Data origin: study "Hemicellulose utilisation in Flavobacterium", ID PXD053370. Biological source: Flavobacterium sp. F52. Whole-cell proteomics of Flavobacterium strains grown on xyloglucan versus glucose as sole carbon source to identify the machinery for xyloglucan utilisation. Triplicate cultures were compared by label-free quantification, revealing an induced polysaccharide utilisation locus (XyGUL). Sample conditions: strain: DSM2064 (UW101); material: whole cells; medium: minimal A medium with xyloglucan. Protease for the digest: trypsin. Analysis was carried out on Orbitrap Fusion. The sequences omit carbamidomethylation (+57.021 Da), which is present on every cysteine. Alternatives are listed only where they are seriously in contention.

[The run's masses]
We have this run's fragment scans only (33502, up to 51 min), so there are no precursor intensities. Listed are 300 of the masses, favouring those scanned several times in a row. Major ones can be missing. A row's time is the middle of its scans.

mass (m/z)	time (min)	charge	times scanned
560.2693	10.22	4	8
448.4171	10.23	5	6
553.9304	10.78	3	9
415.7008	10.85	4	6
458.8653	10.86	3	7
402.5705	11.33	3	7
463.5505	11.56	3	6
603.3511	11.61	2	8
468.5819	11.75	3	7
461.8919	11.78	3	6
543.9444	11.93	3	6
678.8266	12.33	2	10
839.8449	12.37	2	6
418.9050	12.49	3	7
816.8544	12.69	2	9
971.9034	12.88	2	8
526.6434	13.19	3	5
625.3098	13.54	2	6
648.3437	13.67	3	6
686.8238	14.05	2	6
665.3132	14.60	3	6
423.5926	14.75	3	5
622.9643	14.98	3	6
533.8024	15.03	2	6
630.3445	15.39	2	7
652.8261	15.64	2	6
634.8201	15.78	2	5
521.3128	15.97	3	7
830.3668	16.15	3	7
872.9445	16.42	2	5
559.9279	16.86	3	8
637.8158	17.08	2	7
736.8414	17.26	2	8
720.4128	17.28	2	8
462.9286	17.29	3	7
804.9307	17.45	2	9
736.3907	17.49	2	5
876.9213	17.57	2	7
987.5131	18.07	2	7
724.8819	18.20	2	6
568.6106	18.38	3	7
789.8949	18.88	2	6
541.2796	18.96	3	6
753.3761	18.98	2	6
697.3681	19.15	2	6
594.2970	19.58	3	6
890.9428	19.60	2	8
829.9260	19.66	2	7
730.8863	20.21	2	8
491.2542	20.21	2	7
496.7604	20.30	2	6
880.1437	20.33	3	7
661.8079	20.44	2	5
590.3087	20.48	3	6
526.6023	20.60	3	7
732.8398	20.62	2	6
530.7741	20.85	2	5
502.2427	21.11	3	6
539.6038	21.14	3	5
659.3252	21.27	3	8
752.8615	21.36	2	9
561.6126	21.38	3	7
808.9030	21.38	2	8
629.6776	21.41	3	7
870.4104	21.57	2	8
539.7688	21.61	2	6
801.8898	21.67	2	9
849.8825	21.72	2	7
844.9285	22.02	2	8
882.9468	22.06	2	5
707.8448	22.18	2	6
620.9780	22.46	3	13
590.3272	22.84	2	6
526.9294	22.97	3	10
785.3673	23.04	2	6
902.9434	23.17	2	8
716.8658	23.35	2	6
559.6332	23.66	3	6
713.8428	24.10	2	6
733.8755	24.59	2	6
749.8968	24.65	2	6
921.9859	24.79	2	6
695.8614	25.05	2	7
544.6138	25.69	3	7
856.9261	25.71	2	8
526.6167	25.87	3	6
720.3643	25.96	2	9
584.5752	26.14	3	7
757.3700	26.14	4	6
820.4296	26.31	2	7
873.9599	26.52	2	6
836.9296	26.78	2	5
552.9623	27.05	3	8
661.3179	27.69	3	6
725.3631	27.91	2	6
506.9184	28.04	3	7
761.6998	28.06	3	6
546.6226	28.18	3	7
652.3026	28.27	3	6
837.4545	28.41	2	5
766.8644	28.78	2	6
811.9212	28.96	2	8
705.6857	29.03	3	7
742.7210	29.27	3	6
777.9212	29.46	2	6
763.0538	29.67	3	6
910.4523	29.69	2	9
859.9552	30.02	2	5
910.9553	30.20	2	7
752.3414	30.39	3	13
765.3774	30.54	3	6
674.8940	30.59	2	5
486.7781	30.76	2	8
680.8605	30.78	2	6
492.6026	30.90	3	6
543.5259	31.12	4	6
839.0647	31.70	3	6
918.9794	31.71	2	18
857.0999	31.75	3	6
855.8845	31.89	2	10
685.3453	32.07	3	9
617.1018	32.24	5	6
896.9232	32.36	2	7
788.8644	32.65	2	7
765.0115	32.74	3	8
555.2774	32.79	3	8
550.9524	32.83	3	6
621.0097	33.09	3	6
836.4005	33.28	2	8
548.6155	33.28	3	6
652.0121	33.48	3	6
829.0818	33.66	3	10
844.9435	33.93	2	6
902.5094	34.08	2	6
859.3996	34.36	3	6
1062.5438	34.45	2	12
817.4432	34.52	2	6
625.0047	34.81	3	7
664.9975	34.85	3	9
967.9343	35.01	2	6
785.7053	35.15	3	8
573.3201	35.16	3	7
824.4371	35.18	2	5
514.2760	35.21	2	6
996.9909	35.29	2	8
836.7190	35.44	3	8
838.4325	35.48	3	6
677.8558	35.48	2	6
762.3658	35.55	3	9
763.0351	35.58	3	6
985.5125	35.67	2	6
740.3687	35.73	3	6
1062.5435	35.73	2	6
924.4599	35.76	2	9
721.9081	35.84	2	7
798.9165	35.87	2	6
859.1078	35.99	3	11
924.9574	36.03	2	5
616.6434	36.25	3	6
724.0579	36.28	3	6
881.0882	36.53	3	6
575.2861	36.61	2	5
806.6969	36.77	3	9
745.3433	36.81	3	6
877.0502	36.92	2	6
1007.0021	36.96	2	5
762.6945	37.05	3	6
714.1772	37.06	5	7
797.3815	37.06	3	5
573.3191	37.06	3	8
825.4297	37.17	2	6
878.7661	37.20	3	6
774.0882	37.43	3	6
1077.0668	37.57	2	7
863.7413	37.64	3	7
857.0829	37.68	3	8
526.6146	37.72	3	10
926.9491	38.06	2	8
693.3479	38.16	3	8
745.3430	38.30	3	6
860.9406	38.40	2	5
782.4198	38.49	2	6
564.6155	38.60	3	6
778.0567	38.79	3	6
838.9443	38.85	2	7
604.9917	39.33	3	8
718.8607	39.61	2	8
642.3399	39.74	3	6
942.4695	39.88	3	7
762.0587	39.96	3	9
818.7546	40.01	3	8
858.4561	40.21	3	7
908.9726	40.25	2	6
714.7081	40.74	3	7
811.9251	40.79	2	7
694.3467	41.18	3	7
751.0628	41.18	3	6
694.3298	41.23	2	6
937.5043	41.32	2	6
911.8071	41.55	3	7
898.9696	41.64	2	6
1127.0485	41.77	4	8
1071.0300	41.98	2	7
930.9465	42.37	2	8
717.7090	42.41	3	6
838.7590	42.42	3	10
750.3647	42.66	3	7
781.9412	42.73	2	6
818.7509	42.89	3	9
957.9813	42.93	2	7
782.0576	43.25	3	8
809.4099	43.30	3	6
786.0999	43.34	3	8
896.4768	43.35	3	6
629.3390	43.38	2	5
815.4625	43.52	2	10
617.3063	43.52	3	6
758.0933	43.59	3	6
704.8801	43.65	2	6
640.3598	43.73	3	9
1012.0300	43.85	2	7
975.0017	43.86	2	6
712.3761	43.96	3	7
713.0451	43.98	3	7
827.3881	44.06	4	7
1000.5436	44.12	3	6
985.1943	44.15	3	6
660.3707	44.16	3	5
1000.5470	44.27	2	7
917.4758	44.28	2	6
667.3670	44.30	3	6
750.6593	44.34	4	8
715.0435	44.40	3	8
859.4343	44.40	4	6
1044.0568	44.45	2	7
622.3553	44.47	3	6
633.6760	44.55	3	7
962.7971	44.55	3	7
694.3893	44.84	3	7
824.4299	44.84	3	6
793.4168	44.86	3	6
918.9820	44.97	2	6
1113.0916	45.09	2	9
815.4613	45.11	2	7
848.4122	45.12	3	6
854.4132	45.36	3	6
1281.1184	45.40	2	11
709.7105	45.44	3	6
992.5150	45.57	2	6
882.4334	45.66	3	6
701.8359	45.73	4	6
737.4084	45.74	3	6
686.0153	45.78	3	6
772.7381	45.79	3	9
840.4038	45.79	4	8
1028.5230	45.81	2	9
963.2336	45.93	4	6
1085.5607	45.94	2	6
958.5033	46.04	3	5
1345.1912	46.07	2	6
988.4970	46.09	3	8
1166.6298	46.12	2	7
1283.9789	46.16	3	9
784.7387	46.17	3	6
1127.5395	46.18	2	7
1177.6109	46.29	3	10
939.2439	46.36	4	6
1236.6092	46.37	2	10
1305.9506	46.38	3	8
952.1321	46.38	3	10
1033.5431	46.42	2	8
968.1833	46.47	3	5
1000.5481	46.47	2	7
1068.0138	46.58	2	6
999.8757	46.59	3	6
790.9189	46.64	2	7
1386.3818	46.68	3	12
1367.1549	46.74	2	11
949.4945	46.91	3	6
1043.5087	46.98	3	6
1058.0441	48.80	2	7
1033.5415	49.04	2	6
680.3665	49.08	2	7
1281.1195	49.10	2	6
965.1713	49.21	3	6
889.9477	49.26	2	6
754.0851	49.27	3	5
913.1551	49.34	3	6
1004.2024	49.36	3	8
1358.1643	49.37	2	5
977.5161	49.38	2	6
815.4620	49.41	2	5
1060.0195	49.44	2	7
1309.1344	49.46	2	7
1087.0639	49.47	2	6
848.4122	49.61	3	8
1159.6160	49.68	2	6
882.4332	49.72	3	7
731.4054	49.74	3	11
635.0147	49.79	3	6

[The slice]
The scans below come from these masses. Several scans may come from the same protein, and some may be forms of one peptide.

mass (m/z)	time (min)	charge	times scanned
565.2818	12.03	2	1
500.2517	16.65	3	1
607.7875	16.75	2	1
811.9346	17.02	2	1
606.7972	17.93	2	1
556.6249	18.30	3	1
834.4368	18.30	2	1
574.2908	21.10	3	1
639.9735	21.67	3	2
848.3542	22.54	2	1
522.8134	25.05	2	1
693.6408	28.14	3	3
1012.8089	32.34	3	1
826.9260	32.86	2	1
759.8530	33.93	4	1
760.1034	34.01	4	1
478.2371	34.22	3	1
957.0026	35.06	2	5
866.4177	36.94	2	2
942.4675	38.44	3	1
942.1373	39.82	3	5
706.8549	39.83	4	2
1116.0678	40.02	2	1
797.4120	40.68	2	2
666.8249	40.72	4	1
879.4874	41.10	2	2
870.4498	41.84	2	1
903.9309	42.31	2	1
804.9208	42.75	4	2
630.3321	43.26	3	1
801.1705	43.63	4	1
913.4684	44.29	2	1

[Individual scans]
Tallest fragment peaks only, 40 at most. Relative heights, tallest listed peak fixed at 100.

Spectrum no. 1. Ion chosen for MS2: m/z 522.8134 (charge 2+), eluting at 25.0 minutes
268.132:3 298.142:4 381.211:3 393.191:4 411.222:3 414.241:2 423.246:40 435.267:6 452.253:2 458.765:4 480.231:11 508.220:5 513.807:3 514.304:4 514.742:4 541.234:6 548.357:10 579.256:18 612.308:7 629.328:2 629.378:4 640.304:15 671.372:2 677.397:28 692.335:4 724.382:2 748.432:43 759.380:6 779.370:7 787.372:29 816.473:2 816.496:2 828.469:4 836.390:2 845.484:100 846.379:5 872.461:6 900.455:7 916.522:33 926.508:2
Call: KAPAELFIR (prob. 99%)
Protein: P-type Zn(2+) transporter (ziaA, A0AAC9GK26, Flavobacterium anhuiense)
Explained peaks:
* 435.267 = y3
* 548.357 = y4
* 677.397 = y5
* 748.432 = y6
* 845.484 = y7
* 423.246 = y7 2+
* 916.522 = y8
* 458.765 = y8 2+
* 414.241 = y7-H2O 2+
* 513.807 = precursor-H2O 2+
* 514.304 = precursor-NH3 2+
* 411.222 = internal PAEL
* 671.372 = internal PAELFI

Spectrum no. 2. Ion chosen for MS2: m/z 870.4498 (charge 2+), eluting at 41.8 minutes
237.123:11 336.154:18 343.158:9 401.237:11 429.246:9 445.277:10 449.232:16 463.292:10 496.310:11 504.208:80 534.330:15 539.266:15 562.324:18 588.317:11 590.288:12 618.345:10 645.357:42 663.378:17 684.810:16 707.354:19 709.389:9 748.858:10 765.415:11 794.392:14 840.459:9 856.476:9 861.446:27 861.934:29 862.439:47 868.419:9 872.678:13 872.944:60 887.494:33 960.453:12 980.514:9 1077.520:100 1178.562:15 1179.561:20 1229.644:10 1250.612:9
Call: LLTYATPWSPNAFMK (prob. 90%)
Explained peaks:
* 707.354 = y6
* 794.392 = y7
* 1077.520 = y9
* 539.266 = y9 2+
* 1178.562 = y10
* 562.324 = b5
* 663.378 = b6
* 748.858 = y13-NH3 2+
* 645.357 = b6-H2O
* 534.330 = a5
* 861.446 = precursor-H2O 2+
* 861.934 = precursor-NH3 2+
* 336.154 = internal TYA
* 862.439 = precursor-NH3 2+ 13C
* 1179.561 = y10 13C

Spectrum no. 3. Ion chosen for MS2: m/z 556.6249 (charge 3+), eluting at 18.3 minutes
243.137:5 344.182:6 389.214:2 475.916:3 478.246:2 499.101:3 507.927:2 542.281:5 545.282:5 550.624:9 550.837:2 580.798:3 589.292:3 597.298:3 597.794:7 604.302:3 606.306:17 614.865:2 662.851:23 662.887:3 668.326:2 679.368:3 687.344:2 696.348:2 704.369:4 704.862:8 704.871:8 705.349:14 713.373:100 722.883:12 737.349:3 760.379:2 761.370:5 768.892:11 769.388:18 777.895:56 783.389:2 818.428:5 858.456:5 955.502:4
Call: IETLQQHLTNTQNK (prob. 99%)
Explained peaks:
* 389.214 = y3
* 604.302 = y5
* 705.349 = y6
* 818.428 = y7
* 955.502 = y8
* 478.246 = y8 2+
* 542.281 = y9 2+
* 606.306 = y10 2+
* 662.851 = y11 2+
* 475.916 = y12 3+
* 777.895 = y13 2+
* 243.137 = b2
* 344.182 = b3
* 713.373 = b6
* 704.369 = b12 2+
* 687.344 = y6-H2O
* 597.298 = y10-H2O 2+
* 597.794 = y10-NH3 2+
* 704.862 = y12-NH3 2+
* 768.892 = y13-H2O 2+
* 769.388 = y13-NH3 2+
* 696.348 = b6-NH3
* 580.798 = b10-H2O 2+
* 550.624 = precursor-H2O 3+

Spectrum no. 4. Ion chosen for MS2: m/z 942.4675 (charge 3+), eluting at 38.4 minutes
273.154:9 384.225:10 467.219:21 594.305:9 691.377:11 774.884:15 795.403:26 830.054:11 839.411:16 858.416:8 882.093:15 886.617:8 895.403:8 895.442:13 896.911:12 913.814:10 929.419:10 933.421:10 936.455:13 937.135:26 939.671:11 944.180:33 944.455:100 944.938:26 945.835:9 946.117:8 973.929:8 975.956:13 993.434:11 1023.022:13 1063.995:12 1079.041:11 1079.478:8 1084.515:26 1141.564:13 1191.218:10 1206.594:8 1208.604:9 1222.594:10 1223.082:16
Call: no confident match

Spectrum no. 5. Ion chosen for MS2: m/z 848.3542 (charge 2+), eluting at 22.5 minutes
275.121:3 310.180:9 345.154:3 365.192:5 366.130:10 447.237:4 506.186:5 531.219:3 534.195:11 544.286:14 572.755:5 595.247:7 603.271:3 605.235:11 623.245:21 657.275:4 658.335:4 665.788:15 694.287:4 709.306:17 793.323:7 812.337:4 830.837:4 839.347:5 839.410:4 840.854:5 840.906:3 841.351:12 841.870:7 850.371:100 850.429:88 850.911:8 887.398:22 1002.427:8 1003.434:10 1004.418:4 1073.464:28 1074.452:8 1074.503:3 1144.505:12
Call: DYSWAADGGDNPHYK (prob. 99%)
Explained peaks:
* 310.180 = y2
* 447.237 = y3
* 544.286 = y4
* 658.335 = y5
* 887.398 = y8
* 1002.427 = y9
* 1073.464 = y10
* 1144.505 = y11
* 572.755 = y11 2+
* 665.788 = y12 2+
* 709.306 = y13 2+
* 366.130 = b3
* 623.245 = b5
* 694.287 = b6
* 657.275 = y12-NH3 2+
* 534.195 = b4-H2O
* 605.235 = b5-H2O
* 595.247 = a5
* 839.347 = precursor-H2O 2+
* 345.154 = internal SWA

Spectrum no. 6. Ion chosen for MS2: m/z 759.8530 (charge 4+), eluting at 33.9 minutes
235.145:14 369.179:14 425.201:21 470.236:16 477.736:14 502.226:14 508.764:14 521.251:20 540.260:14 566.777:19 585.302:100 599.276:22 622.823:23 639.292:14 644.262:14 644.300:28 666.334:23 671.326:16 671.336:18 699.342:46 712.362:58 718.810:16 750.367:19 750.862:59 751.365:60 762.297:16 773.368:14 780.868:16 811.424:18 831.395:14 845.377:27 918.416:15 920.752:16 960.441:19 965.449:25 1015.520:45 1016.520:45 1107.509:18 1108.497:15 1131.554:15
Call: YVNAIHSSSFPDGTYGGNPGGFVIEGEHK (prob. 90%)
Explained peaks:
* 470.236 = y4
* 599.276 = y5
* 712.362 = y6
* 811.424 = y7
* 1015.520 = y9
* 585.302 = y11 2+
* 699.342 = y14 2+
* 780.868 = y15 2+
* 831.395 = y16 2+
* 644.300 = y19 3+
* 235.145 = a2
* 1016.520 = y9 13C

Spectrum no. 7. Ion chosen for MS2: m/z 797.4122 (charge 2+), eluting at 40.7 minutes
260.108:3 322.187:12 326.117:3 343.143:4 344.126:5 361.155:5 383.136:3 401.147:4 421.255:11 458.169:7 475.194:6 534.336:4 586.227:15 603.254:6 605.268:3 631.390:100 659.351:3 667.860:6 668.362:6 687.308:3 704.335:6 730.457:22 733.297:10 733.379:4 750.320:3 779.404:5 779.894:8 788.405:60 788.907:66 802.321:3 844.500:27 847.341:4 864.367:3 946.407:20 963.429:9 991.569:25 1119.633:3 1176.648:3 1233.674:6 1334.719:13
Call: QMTGGQFNVPIVFR (prob. 99%)
Protein: Pyruvate dehydrogenase E1 component beta subunit (pdhB, A0A1G5AXS6, Flavobacterium anhuiense)
Explained peaks:
* 322.187 = y2
* 421.255 = y3
* 534.336 = y4
* 631.390 = y5
* 730.457 = y6
* 844.500 = y7
* 991.569 = y8
* 1119.633 = y9
* 1176.648 = y10
* 1233.674 = y11
* 1334.719 = y12
* 667.860 = y12 2+
* 733.379 = y13 2+
* 260.108 = b2
* 361.155 = b3
* 475.194 = b5
* 603.254 = b6
* 750.320 = b7
* 864.367 = b8
* 963.429 = b9
* 659.351 = y12-NH3 2+
* 343.143 = b3-H2O
* 344.126 = b3-NH3
* 401.147 = b4-NH3
* 458.169 = b5-NH3
* 586.227 = b6-NH3
* 733.297 = b7-NH3
* 847.341 = b8-NH3
* 946.407 = b9-NH3
* 788.405 = precursor-H2O 2+
* 788.907 = precursor-NH3 2+
* 668.362 = y12 2+ 13C

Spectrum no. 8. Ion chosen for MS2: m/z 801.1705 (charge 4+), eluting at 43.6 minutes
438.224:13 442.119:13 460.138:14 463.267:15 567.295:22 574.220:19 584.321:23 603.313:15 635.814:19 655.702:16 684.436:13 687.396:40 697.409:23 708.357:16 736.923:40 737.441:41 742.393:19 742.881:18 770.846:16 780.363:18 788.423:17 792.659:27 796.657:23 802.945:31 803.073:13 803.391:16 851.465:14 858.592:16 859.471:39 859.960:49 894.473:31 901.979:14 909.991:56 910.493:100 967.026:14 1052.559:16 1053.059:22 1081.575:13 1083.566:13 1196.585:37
Call: KPLNMILDDGGDLTN(+0.98)MVIDRYPELVAGIK (prob. 60%) or KPLNMILDDGGDLTNMVIDRYPELVAGIK picked at isotope +1 (prob. 15%)
Deamidation and a 13C precursor both add about 1 Da.
Explained peaks, assuming the first:
* 687.396 = y12 2+
* 736.923 = y13 2+
* 859.960 = y15 2+
* 910.493 = y16 2+
* 967.026 = y17 2+
* 1053.059 = y19 2+
* 1081.575 = y20 2+
* 1196.585 = y22 2+
* 584.321 = b5
* 697.409 = b6
* 463.267 = b8 2+
* 901.979 = y16-NH3 2+
* 567.295 = b5-NH3
* 796.657 = precursor-H2O 4+

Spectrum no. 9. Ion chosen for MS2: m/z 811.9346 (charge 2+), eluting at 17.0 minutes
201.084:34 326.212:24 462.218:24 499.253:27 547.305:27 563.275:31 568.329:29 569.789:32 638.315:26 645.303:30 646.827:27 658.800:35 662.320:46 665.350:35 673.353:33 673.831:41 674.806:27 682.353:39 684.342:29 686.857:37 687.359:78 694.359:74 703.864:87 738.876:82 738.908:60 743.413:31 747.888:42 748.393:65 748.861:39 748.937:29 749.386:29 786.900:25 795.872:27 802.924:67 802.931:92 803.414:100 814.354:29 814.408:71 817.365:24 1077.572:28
Call: HLGQHFLKDESIAK (prob. 90%)
Protein: Ribosomal RNA small subunit methyltransferase A (rsmA, A0AAC9D3F2, Flavobacterium anhuiense)
Explained peaks:
* 547.305 = y5
* 662.320 = y6
* 686.857 = y12 2+
* 743.413 = y13 2+
* 646.827 = b11 2+
* 738.876 = b13 2+
* 645.303 = y6-NH3
* 638.315 = b11-NH3 2+
* 694.359 = b12-H2O 2+
* 802.931 = precursor-H2O 2+
* 803.414 = precursor-NH3 2+

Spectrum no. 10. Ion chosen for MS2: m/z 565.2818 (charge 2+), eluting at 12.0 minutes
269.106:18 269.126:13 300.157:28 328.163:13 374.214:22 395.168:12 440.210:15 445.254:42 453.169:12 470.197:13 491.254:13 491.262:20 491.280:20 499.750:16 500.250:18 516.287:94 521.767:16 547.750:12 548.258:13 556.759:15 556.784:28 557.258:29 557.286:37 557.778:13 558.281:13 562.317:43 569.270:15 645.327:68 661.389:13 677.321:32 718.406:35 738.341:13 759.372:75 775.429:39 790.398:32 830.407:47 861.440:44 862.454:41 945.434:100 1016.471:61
Call: IADANEAAAQR (prob. 99%)
Explained peaks:
* 374.214 = y3
* 445.254 = y4
* 516.287 = y5
* 645.327 = y6
* 759.372 = y7
* 830.407 = y8
* 945.434 = y9
* 1016.471 = y10
* 300.157 = b3
* 738.341 = b8-H2O

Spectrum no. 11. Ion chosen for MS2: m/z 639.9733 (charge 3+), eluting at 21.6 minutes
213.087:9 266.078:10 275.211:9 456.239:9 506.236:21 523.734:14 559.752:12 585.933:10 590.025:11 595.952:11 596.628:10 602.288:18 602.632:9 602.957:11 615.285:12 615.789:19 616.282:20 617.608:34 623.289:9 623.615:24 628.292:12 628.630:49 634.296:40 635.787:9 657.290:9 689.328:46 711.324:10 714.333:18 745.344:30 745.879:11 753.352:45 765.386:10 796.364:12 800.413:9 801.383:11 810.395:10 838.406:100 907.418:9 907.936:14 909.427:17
Call: NQGLQFIAHCEETDKK (prob. 90%)
Explained peaks:
* 275.211 = y2
* 523.734 = y8 2+
* 615.789 = y10 2+
* 689.328 = y11 2+
* 753.352 = y12 2+
* 838.406 = y14 2+
* 714.333 = b12 2+
* 801.383 = y13-NH3 2+
* 634.296 = precursor-NH3 3+

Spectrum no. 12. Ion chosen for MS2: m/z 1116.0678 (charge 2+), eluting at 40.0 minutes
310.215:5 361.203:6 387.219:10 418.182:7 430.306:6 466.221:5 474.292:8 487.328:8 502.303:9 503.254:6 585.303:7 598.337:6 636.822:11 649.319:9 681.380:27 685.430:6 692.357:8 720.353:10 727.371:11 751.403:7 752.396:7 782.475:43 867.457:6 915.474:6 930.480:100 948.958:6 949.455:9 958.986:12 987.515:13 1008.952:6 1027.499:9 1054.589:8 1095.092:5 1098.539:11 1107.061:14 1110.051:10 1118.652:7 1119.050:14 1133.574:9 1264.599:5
Call: EEIPLVM(+15.99)QAAPADVYAQIEK (prob. 90%)
Explained peaks:
* 751.403 = y6
* 1133.574 = y10
* 930.480 = y17 2+
* 681.380 = b6
* 1027.499 = b9
* 1098.539 = b10
* 1107.061 = precursor-H2O 2+
* 585.303 = internal PLVM(+15.99)Q

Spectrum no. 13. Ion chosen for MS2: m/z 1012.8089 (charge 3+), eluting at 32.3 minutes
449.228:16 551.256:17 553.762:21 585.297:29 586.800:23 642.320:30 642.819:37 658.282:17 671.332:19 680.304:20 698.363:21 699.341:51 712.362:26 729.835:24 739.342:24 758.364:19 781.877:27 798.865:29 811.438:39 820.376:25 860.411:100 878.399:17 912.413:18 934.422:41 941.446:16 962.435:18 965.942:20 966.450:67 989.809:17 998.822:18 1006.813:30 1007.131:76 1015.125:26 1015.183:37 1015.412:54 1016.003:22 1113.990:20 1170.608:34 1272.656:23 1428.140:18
Same neutral mass as scan 6, in a different charge state, but 2 min earlier. The peaks in common include scan 6's y6, y7, y11 2+ and y14 2+.
Call: YVNAIHSSSFPDGTYGGNPGGFVIEGEHK (prob. 90%)
Explained peaks:
* 712.362 = y6
* 811.438 = y7
* 585.297 = y11 2+
* 642.320 = y12 2+
* 699.341 = y14 2+
* 965.942 = y19 2+
* 698.363 = b6
* 553.762 = b10 2+
* 820.376 = b15 2+
* 934.422 = b18 2+
* 941.446 = b9-H2O
* 729.835 = b14-H2O 2+
* 1006.813 = precursor-H2O 3+
* 1007.131 = precursor-NH3 3+
* 642.819 = y12 2+ 13C

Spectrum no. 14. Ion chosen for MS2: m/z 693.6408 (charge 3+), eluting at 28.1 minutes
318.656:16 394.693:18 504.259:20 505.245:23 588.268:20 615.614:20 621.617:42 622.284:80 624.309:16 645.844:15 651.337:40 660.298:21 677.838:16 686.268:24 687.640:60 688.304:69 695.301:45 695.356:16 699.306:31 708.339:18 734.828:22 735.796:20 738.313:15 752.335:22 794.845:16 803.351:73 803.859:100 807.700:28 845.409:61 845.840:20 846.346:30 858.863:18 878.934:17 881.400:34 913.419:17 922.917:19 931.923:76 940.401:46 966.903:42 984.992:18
Call: TDTGVHAEEMYGHFDLEK (prob. 99%)
Explained peaks:
* 504.259 = y4
* 651.337 = y5
* 394.693 = y6 2+
* 845.409 = y7
* 699.306 = y11 2+
* 734.828 = y12 2+
* 803.351 = y13 2+
* 881.400 = y15 2+
* 931.923 = y16 2+
* 621.617 = y16 3+
* 940.401 = b9
* 845.840 = b15 2+
* 966.903 = b17 2+
* 794.845 = y13-NH3 2+
* 922.917 = y16-H2O 2+
* 687.640 = precursor-H2O 3+
* 803.859 = y13 2+ 13C
* 846.346 = b15 2+ 13C

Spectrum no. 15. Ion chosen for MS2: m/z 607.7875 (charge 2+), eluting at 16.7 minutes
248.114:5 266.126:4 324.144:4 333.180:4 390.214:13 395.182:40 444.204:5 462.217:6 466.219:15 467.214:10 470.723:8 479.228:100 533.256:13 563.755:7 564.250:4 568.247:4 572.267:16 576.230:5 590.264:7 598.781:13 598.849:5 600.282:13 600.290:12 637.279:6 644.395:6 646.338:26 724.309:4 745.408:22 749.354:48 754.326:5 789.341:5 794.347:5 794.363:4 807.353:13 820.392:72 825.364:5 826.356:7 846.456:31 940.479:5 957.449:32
Call: AWHAGNSTWGK (prob. 99%)
Protein: N-acetylmuramoyl-L-alanine amidase (amiD, A0A444W472, Flavobacterium anhuiense)
Explained peaks:
* 390.214 = y3
* 749.354 = y7
* 820.392 = y8
* 957.449 = y9
* 479.228 = y9 2+
* 572.267 = y10 2+
* 395.182 = b3
* 466.219 = b4
* 637.279 = b6
* 724.309 = b7
* 825.364 = b8
* 563.755 = y10-NH3 2+
* 807.353 = b8-H2O
* 598.781 = precursor-H2O 2+
* 266.126 = internal HAG
* 324.144 = internal WH

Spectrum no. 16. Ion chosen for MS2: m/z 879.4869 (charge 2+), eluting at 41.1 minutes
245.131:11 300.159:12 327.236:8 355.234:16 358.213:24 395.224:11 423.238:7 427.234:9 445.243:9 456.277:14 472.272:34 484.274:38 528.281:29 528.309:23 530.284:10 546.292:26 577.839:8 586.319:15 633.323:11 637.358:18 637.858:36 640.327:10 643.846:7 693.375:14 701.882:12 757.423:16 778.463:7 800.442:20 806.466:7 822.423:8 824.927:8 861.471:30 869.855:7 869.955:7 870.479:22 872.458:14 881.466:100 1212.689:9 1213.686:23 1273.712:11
Call: PFLSTPTTITLNPLDK (prob. 90%)
Explained peaks:
* 472.272 = y4
* 586.319 = y5
* 800.442 = y7
* 1212.689 = y11
* 757.423 = y14 2+
* 245.131 = b2
* 358.213 = b3
* 445.243 = b4
* 546.292 = b5
* 427.234 = b4-H2O
* 528.281 = b5-H2O
* 870.479 = precursor-H2O 2+

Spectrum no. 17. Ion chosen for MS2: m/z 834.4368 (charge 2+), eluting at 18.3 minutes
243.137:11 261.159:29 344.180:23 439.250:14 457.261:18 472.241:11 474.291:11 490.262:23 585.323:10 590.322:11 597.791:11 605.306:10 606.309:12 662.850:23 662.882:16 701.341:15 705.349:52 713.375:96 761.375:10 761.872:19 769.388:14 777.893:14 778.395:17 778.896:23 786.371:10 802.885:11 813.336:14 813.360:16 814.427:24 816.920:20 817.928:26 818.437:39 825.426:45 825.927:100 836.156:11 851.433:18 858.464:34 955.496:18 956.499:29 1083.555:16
The same neutral mass as scan 3, at another charge and at about the same time. Recurring here: that scan's b3, b6, y6, y7, y8, y10 2+, y11 2+ and y13 2+.
Call: IETLQQHLTNTQNK (prob. 99%)
Explained peaks:
* 261.159 = y2
* 490.262 = y4
* 705.349 = y6
* 818.437 = y7
* 955.496 = y8
* 1083.555 = y9
* 606.309 = y10 2+
* 662.850 = y11 2+
* 777.893 = y13 2+
* 243.137 = b2
* 344.180 = b3
* 457.261 = b4
* 585.323 = b5
* 713.375 = b6
* 761.375 = b13 2+
* 597.791 = y10-NH3 2+
* 769.388 = y13-NH3 2+
* 439.250 = b4-H2O
* 825.426 = precursor-H2O 2+
* 825.927 = precursor-NH3 2+
* 472.241 = internal ETLQ
* 778.395 = y13 2+ 13C
* 778.896 = y13 2+ 13C2

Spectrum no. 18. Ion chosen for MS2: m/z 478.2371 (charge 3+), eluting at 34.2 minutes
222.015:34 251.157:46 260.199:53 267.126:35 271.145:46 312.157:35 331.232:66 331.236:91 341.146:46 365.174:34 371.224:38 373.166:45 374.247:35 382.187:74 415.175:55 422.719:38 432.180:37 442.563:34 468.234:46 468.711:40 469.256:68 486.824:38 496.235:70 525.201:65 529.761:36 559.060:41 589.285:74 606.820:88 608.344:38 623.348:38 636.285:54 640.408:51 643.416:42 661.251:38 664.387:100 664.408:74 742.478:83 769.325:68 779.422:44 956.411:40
Call: MLHNASDWFAIK (prob. 99%)
Explained peaks:
* 260.199 = y2
* 331.236 = y3
* 664.387 = y5
* 779.422 = y6
* 382.187 = b3
* 496.235 = b4
* 769.325 = b7
* 636.285 = b6-H2O

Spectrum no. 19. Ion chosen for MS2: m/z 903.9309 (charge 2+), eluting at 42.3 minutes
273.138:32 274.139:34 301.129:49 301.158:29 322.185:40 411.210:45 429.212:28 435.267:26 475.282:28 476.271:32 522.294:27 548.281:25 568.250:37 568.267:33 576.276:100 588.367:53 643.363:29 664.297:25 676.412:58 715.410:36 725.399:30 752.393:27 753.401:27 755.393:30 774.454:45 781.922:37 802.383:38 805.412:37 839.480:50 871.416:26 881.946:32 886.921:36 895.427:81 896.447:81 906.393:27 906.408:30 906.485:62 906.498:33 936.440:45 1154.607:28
Call: NWIDQLTQGDNFIDK (prob. 60%)
Explained peaks:
* 522.294 = y4
* 936.440 = y8
* 301.129 = b2
* 871.416 = b7
* 273.138 = a2
* 895.427 = precursor-NH3 2+

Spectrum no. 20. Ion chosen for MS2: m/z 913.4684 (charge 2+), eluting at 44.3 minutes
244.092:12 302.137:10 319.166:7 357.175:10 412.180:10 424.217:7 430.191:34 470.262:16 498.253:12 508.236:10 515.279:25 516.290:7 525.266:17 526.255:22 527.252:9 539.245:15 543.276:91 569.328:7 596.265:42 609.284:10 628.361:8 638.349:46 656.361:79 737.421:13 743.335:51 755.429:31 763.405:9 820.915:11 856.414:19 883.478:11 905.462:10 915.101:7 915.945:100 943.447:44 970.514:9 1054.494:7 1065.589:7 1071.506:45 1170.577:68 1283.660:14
Call: SVDQLIVQSLFGDNYK (prob. 99%)
Protein: Uncharacterized protein (BB050_01431, A0AAC9CYM1, Flavobacterium anhuiense)
Explained peaks:
* 424.217 = y3
* 539.245 = y4
* 596.265 = y5
* 743.335 = y6
* 856.414 = y7
* 943.447 = y8
* 1071.506 = y9
* 1170.577 = y10
* 1283.660 = y11
* 302.137 = b3
* 430.191 = b4
* 543.276 = b5
* 656.361 = b6
* 755.429 = b7
* 883.478 = b8
* 970.514 = b9
* 527.252 = y9-H2O 2+
* 412.180 = b4-H2O
* 525.266 = b5-H2O
* 526.255 = b5-NH3
* 638.349 = b6-H2O
* 737.421 = b7-H2O
* 1065.589 = b10-H2O
* 515.279 = a5
* 628.361 = a6
* 244.092 = internal DQ
* 357.175 = internal DQL
* 470.262 = internal DQLI

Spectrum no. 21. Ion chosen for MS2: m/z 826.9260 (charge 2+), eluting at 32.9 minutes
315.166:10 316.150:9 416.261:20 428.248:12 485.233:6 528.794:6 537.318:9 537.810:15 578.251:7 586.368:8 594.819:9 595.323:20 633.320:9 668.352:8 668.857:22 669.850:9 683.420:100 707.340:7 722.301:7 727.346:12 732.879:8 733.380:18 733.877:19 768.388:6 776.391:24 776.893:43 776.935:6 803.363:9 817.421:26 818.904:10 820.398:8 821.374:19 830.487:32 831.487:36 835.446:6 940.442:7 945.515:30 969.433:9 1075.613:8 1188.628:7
Call: SNLLMNFTVDKENK (prob. 90%)
Protein: a variant or close relative of Activator of Hsp90 ATPase homologue 1/2-like C-terminal domain-containing protein (BB050_00500, A0AAC9CZ16, Flavobacterium anhuiense)
Explained peaks:
* 633.320 = y5
* 669.850 = y11 2+
* 315.166 = b3
* 428.248 = b4
* 820.398 = b7
* 803.363 = b7-NH3
Likely co-fragmented peptide: VSEFDKDFPAVIQR/2 at m/z 825.93, with b3 316.150, y3 416.261, y5 586.368, y6 683.420, y7 830.487, y8 945.515

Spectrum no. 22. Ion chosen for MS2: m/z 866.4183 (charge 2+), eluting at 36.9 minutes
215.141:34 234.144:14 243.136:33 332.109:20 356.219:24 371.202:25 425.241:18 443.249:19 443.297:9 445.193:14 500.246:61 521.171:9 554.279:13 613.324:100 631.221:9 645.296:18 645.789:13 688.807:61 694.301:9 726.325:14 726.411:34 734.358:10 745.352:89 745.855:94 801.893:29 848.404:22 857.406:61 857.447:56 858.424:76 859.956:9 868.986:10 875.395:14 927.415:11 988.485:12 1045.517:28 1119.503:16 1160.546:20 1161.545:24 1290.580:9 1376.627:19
Call: ELLSEDGMMIIEHSK (prob. 99%)
Explained peaks:
* 234.144 = y2
* 371.202 = y3
* 500.246 = y4
* 613.324 = y5
* 726.411 = y6
* 857.447 = y7
* 988.485 = y8
* 1045.517 = y9
* 1160.546 = y10
* 645.296 = y11 2+
* 1376.627 = y12
* 688.807 = y12 2+
* 745.352 = y13 2+
* 801.893 = y14 2+
* 243.136 = b2
* 356.219 = b3
* 443.249 = b4
* 875.395 = b8
* 1119.503 = b10
* 425.241 = b4-H2O
* 554.279 = b5-H2O
* 726.325 = b7-H2O
* 215.141 = a2
* 857.406 = precursor-H2O 2+
* 332.109 = internal SED
* 445.193 = internal LSED
* 745.855 = y13 2+ 13C
* 1161.545 = y10 13C

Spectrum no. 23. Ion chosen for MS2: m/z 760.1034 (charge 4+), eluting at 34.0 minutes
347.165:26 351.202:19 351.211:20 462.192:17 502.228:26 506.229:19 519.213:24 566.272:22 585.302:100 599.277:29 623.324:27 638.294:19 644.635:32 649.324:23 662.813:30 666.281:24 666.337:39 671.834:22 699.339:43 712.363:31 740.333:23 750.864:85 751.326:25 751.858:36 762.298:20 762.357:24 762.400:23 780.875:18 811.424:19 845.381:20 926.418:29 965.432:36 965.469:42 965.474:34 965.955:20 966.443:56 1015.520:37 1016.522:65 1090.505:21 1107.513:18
Relative to scan 13, the neutral mass is about 0.98 Da heavier. Shared peaks include scan 13's y6, y7, y11 2+ and y19 2+. Moved by the same mass: that scan's b6 to 699.339.
Call: YVN(+0.98)AIHSSSFPDGTYGGNPGGFVIEGEHK (prob. 50%) or YVNAIHSSSFPDGTYGGNPGGFVIEGEHK picked at isotope +1 (prob. 5%)
Deamidation and a 13C precursor both add about 1 Da.
Explained peaks, assuming the first:
* 599.277 = y5
* 712.363 = y6
* 811.424 = y7
* 1015.520 = y9
* 585.302 = y11 2+
* 780.875 = y15 2+
* 965.955 = y19 2+
* 699.339 = b6
* 1107.513 = b10

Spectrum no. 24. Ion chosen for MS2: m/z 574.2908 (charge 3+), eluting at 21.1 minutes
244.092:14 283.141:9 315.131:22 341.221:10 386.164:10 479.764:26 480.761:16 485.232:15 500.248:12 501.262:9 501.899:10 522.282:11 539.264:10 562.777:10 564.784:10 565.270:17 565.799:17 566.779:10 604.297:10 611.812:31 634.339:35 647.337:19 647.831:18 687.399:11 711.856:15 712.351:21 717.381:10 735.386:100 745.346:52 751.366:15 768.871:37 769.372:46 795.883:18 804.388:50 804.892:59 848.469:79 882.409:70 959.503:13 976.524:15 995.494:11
Call: IANEAVQIHGGYGYTK (prob. 99%)
Explained peaks:
* 745.346 = y7
* 882.409 = y8
* 995.494 = y9
* 611.812 = y11 2+
* 647.337 = y12 2+
* 711.856 = y13 2+
* 768.871 = y14 2+
* 804.388 = y15 2+
* 976.524 = b9
* 795.883 = y15-NH3 2+
* 959.503 = b9-NH3
* 479.764 = b9-H2O 2+
* 315.131 = internal ANE
* 341.221 = internal VQI
* 386.164 = internal ANEA
* 769.372 = y14 2+ 13C
* 804.892 = y15 2+ 13C

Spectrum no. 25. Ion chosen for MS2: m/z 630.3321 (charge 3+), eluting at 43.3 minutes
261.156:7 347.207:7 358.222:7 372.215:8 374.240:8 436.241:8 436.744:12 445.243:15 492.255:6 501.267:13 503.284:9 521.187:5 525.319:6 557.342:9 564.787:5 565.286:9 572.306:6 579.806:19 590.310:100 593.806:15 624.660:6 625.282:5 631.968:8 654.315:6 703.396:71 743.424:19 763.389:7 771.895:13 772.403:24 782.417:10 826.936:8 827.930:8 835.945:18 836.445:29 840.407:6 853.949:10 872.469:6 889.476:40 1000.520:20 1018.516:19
Call: AFKPLWQEWISEINK (prob. 99%)
Explained peaks:
* 261.156 = y2
* 374.240 = y3
* 503.284 = y4
* 590.310 = y5
* 703.396 = y6
* 889.476 = y7
* 445.243 = y7 2+
* 1018.516 = y8
* 771.895 = y12 2+
* 835.945 = y13 2+
* 347.207 = b3
* 557.342 = b5
* 743.424 = b6
* 372.215 = b6 2+
* 436.241 = b7 2+
* 1000.520 = b8
* 593.806 = b9 2+
* 572.306 = y5-H2O
* 564.787 = y9-H2O 2+
* 565.286 = y9-NH3 2+
* 763.389 = y12-NH3 2+
* 826.936 = y13-H2O 2+
* 492.255 = b8-NH3 2+
* 624.660 = precursor-NH3 3+
* 525.319 = internal KPLW
* 840.407 = internal PLWQEW
* 772.403 = y12 2+ 13C
* 836.445 = y13 2+ 13C

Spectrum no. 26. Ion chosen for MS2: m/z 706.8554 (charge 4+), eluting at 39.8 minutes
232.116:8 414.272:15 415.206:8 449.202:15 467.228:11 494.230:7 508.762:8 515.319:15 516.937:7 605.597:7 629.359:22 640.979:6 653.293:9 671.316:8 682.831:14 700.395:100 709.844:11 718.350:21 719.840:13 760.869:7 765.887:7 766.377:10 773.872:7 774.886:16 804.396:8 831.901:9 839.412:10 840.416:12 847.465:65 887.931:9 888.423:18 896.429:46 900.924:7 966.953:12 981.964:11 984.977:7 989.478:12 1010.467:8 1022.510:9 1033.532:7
Call: GPTASAGQLGATHSQALENWFANTPGLK (prob. 90%)
Protein: Pyruvate dehydrogenase E1 component beta subunit (pdhB, A0A1G5AXS6, Flavobacterium anhuiense)
Explained peaks:
* 414.272 = y4
* 515.319 = y5
* 629.359 = y6
* 700.395 = y7
* 847.465 = y8
* 1033.532 = y9
* 804.396 = y23 3+
* 840.416 = b10
* 682.831 = b15 2+
* 718.350 = b16 2+
* 774.886 = b17 2+
* 839.412 = b18 2+
* 896.429 = b19 2+
* 989.478 = b20 2+
* 508.762 = y9-NH3 2+
* 467.228 = b6-H2O
* 653.293 = b8-NH3
* 766.377 = b9-NH3
* 709.844 = b16-NH3 2+
* 765.887 = b17-H2O 2+
* 887.931 = b19-NH3 2+

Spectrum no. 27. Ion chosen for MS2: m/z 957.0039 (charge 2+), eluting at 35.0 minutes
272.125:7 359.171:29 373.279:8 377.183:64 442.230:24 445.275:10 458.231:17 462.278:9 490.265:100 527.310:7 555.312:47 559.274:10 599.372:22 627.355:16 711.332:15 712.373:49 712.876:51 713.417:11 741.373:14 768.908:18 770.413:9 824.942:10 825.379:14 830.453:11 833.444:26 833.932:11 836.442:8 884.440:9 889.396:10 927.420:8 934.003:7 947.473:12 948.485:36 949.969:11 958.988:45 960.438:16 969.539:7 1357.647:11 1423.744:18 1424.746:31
Call: FTQLPIEDQQNPELIK (prob. 90%)
Explained peaks:
* 373.279 = y3
* 599.372 = y5
* 713.417 = y6
* 969.539 = y8
* 1423.744 = y12
* 712.373 = y12 2+
* 768.908 = y13 2+
* 377.183 = b3
* 490.265 = b4
* 359.171 = b3-H2O
* 948.485 = precursor-NH3 2+
* 711.332 = internal PIEDQQ
* 712.876 = y12 2+ 13C

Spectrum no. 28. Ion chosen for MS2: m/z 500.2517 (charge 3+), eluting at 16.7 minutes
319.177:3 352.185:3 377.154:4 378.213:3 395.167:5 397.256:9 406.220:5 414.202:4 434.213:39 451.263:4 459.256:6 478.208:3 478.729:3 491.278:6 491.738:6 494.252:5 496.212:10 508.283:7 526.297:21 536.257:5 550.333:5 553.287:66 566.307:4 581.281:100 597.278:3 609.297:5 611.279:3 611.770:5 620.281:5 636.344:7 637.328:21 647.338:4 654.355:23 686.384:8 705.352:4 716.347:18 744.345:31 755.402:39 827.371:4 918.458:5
Call: RYGGFYTQEHIK (prob. 99%)
Explained peaks:
* 397.256 = y3
* 526.297 = y4
* 654.355 = y5
* 755.402 = y6
* 918.458 = y7
* 434.213 = b4
* 581.281 = b5
* 744.345 = b6
* 620.281 = b10 2+
* 508.283 = y4-H2O
* 636.344 = y5-H2O
* 637.328 = y5-NH3
* 611.279 = b10-H2O 2+
* 611.770 = b10-NH3 2+
* 406.220 = a4
* 553.287 = a5
* 716.347 = a6
* 494.252 = precursor-H2O 3+
* 377.154 = internal QEH-H2O
* 395.167 = internal QEH
* 496.212 = internal TQEH

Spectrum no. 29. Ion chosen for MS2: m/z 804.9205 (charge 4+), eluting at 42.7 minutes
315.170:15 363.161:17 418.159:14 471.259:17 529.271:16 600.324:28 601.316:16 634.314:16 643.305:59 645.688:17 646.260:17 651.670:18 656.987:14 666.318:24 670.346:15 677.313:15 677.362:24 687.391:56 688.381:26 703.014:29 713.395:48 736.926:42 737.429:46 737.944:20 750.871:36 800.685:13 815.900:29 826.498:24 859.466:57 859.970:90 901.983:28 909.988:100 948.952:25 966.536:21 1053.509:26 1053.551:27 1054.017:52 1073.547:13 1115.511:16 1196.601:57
Call: KPLNM(+15.99)ILDDGGDLTNMVIDRYPELVAGIK (prob. 90%)
Explained peaks:
* 687.391 = y12 2+
* 736.926 = y13 2+
* 859.466 = y15 2+
* 909.988 = y16 2+
* 966.536 = y17 2+
* 600.324 = b5
* 713.395 = b6
* 826.498 = b7
* 471.259 = b8 2+
* 643.305 = b12 2+
* 634.314 = b12-H2O 2+
* 737.429 = y13 2+ 13C
* 859.970 = y15 2+ 13C

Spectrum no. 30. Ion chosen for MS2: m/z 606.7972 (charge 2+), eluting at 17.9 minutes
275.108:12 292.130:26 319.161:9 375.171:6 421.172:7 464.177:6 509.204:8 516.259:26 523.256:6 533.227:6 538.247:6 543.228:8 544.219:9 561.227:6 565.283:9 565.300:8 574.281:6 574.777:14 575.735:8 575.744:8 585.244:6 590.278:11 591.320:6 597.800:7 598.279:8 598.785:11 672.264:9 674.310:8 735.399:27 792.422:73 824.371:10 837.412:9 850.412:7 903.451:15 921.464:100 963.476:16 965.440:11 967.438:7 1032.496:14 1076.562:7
Call: YQEGPNYITK (prob. 90%)
Protein: Uncharacterized protein (BB050_01431, A0AAC9CYM1, Flavobacterium anhuiense)
Explained peaks:
* 735.399 = y6
* 792.422 = y7
* 921.464 = y8
* 292.130 = b2
* 421.172 = b3
* 965.440 = b8
* 903.451 = y8-H2O
* 1032.496 = y9-NH3
* 516.259 = y9-H2O 2+
* 275.108 = b2-NH3
* 672.264 = b6-NH3
* 597.800 = precursor-H2O 2+
* 598.279 = precursor-NH3 2+
* 598.785 = precursor-NH3 2+ 13C

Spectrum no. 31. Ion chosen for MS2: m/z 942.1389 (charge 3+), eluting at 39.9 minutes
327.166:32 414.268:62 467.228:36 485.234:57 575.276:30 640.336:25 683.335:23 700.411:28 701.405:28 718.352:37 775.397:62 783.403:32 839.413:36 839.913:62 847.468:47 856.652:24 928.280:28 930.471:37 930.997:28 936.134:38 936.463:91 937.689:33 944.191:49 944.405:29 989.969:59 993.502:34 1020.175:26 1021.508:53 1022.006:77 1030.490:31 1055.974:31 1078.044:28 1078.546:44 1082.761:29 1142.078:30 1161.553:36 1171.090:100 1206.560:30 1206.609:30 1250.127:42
Same neutral mass as scan 26, in a different charge state and at about the same time. Recurring here: that scan's b16 2+, b18 2+, y4, y7 and y8.
Call: GPTASAGQLGATHSQALENWFANTPGLK (prob. 90%)
Protein: Pyruvate dehydrogenase E1 component beta subunit (pdhB, A0A1G5AXS6, Flavobacterium anhuiense)
Explained peaks:
* 414.268 = y4
* 700.411 = y7
* 847.468 = y8
* 1021.508 = y19 2+
* 1078.044 = y20 2+
* 1142.078 = y21 2+
* 327.166 = b4
* 485.234 = b6
* 783.403 = b9
* 575.276 = b13 2+
* 718.352 = b16 2+
* 839.413 = b18 2+
* 467.228 = b6-H2O
* 936.134 = precursor-H2O 3+
* 936.463 = precursor-NH3 3+
* 839.913 = b18 2+ 13C
* 1022.006 = y19 2+ 13C
* 1078.546 = y20 2+ 13C

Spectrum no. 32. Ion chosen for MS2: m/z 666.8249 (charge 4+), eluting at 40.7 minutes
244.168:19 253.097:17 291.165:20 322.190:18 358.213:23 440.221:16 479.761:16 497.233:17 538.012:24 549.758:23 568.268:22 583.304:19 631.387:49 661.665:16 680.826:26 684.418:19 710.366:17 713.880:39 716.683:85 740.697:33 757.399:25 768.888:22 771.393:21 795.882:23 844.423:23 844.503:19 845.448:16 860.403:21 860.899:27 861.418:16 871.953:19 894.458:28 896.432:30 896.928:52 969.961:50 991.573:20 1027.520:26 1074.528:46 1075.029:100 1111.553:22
Call: VVSCAPLFAEVMHMVHHNNSISGK (prob. 60%)
Explained peaks:
* 291.165 = y3
* 680.826 = y12 2+
* 795.882 = y14 2+
* 860.403 = y15 2+
* 716.683 = y19 3+
* 1074.528 = b10
* 860.899 = y15 2+ 13C

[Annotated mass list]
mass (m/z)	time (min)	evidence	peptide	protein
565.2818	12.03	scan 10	IADANEAAAQR	-
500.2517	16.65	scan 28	RYGGFYTQEHIK	-
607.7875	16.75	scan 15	AWHAGNSTWGK	amiD
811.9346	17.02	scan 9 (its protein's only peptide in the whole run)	HLGQHFLKDESIAK	rsmA (rests on one peptide)
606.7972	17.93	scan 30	YQEGPNYITK	Uncharacterized protein (A0AAC9CYM1)
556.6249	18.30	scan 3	IETLQQHLTNTQNK	-
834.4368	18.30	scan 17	IETLQQHLTNTQNK	-
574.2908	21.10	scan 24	IANEAVQIHGGYGYTK	-
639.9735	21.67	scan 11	NQGLQFIAHCEETDKK	-
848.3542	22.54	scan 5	DYSWAADGGDNPHYK	-
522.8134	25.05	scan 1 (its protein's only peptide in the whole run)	KAPAELFIR	ziaA (rests on one peptide)
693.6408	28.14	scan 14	TDTGVHAEEMYGHFDLEK	-
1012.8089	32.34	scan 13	YVNAIHSSSFPDGTYGGNPGGFVIEGEHK	-
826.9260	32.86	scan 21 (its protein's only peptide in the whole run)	SNLLMNFTVDKENK	a variant or close relative of Activator of Hsp90 ATPase homologue 1/2-like C-terminal domain-containing protein (A0AAC9CZ16) (rests on one peptide)
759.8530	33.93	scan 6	YVNAIHSSSFPDGTYGGNPGGFVIEGEHK	-
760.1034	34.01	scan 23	YVN(+0.98)AIHSSSFPDGTYGGNPGGFVIEGEHK (uncertain)	-
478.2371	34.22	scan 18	MLHNASDWFAIK	-
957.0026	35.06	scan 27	FTQLPIEDQQNPELIK	-
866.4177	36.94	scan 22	ELLSEDGMMIIEHSK	-
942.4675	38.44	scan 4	not assigned	-
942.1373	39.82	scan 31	GPTASAGQLGATHSQALENWFANTPGLK	pdhB
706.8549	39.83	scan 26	GPTASAGQLGATHSQALENWFANTPGLK	pdhB
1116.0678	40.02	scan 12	EEIPLVM(+15.99)QAAPADVYAQIEK	-
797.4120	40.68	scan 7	QMTGGQFNVPIVFR	pdhB
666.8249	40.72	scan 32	VVSCAPLFAEVMHMVHHNNSISGK (uncertain)	-
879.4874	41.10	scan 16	PFLSTPTTITLNPLDK	-
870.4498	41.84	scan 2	LLTYATPWSPNAFMK	-
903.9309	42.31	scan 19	NWIDQLTQGDNFIDK (uncertain)	-
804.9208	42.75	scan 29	KPLNM(+15.99)ILDDGGDLTNMVIDRYPELVAGIK	-
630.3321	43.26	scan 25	AFKPLWQEWISEINK	-
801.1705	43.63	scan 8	KPLNMILDDGGDLTN(+0.98)MVIDRYPELVAGIK (uncertain)	-
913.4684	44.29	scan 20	SVDQLIVQSLFGDNYK	Uncharacterized protein (A0AAC9CYM1)

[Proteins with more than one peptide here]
- Scans 7, 26 and 31: 2 peptides of Pyruvate dehydrogenase E1 component beta subunit (pdhB, A0A1G5AXS6, Flavobacterium anhuiense). These scans cover residues 103-144 of its 325 residues.
- Scans 20 and 30: 2 peptides of Uncharacterized protein (BB050_01431, A0AAC9CYM1, Flavobacterium anhuiense). These scans cover residues 118-127 and 211-226 of its 295 residues.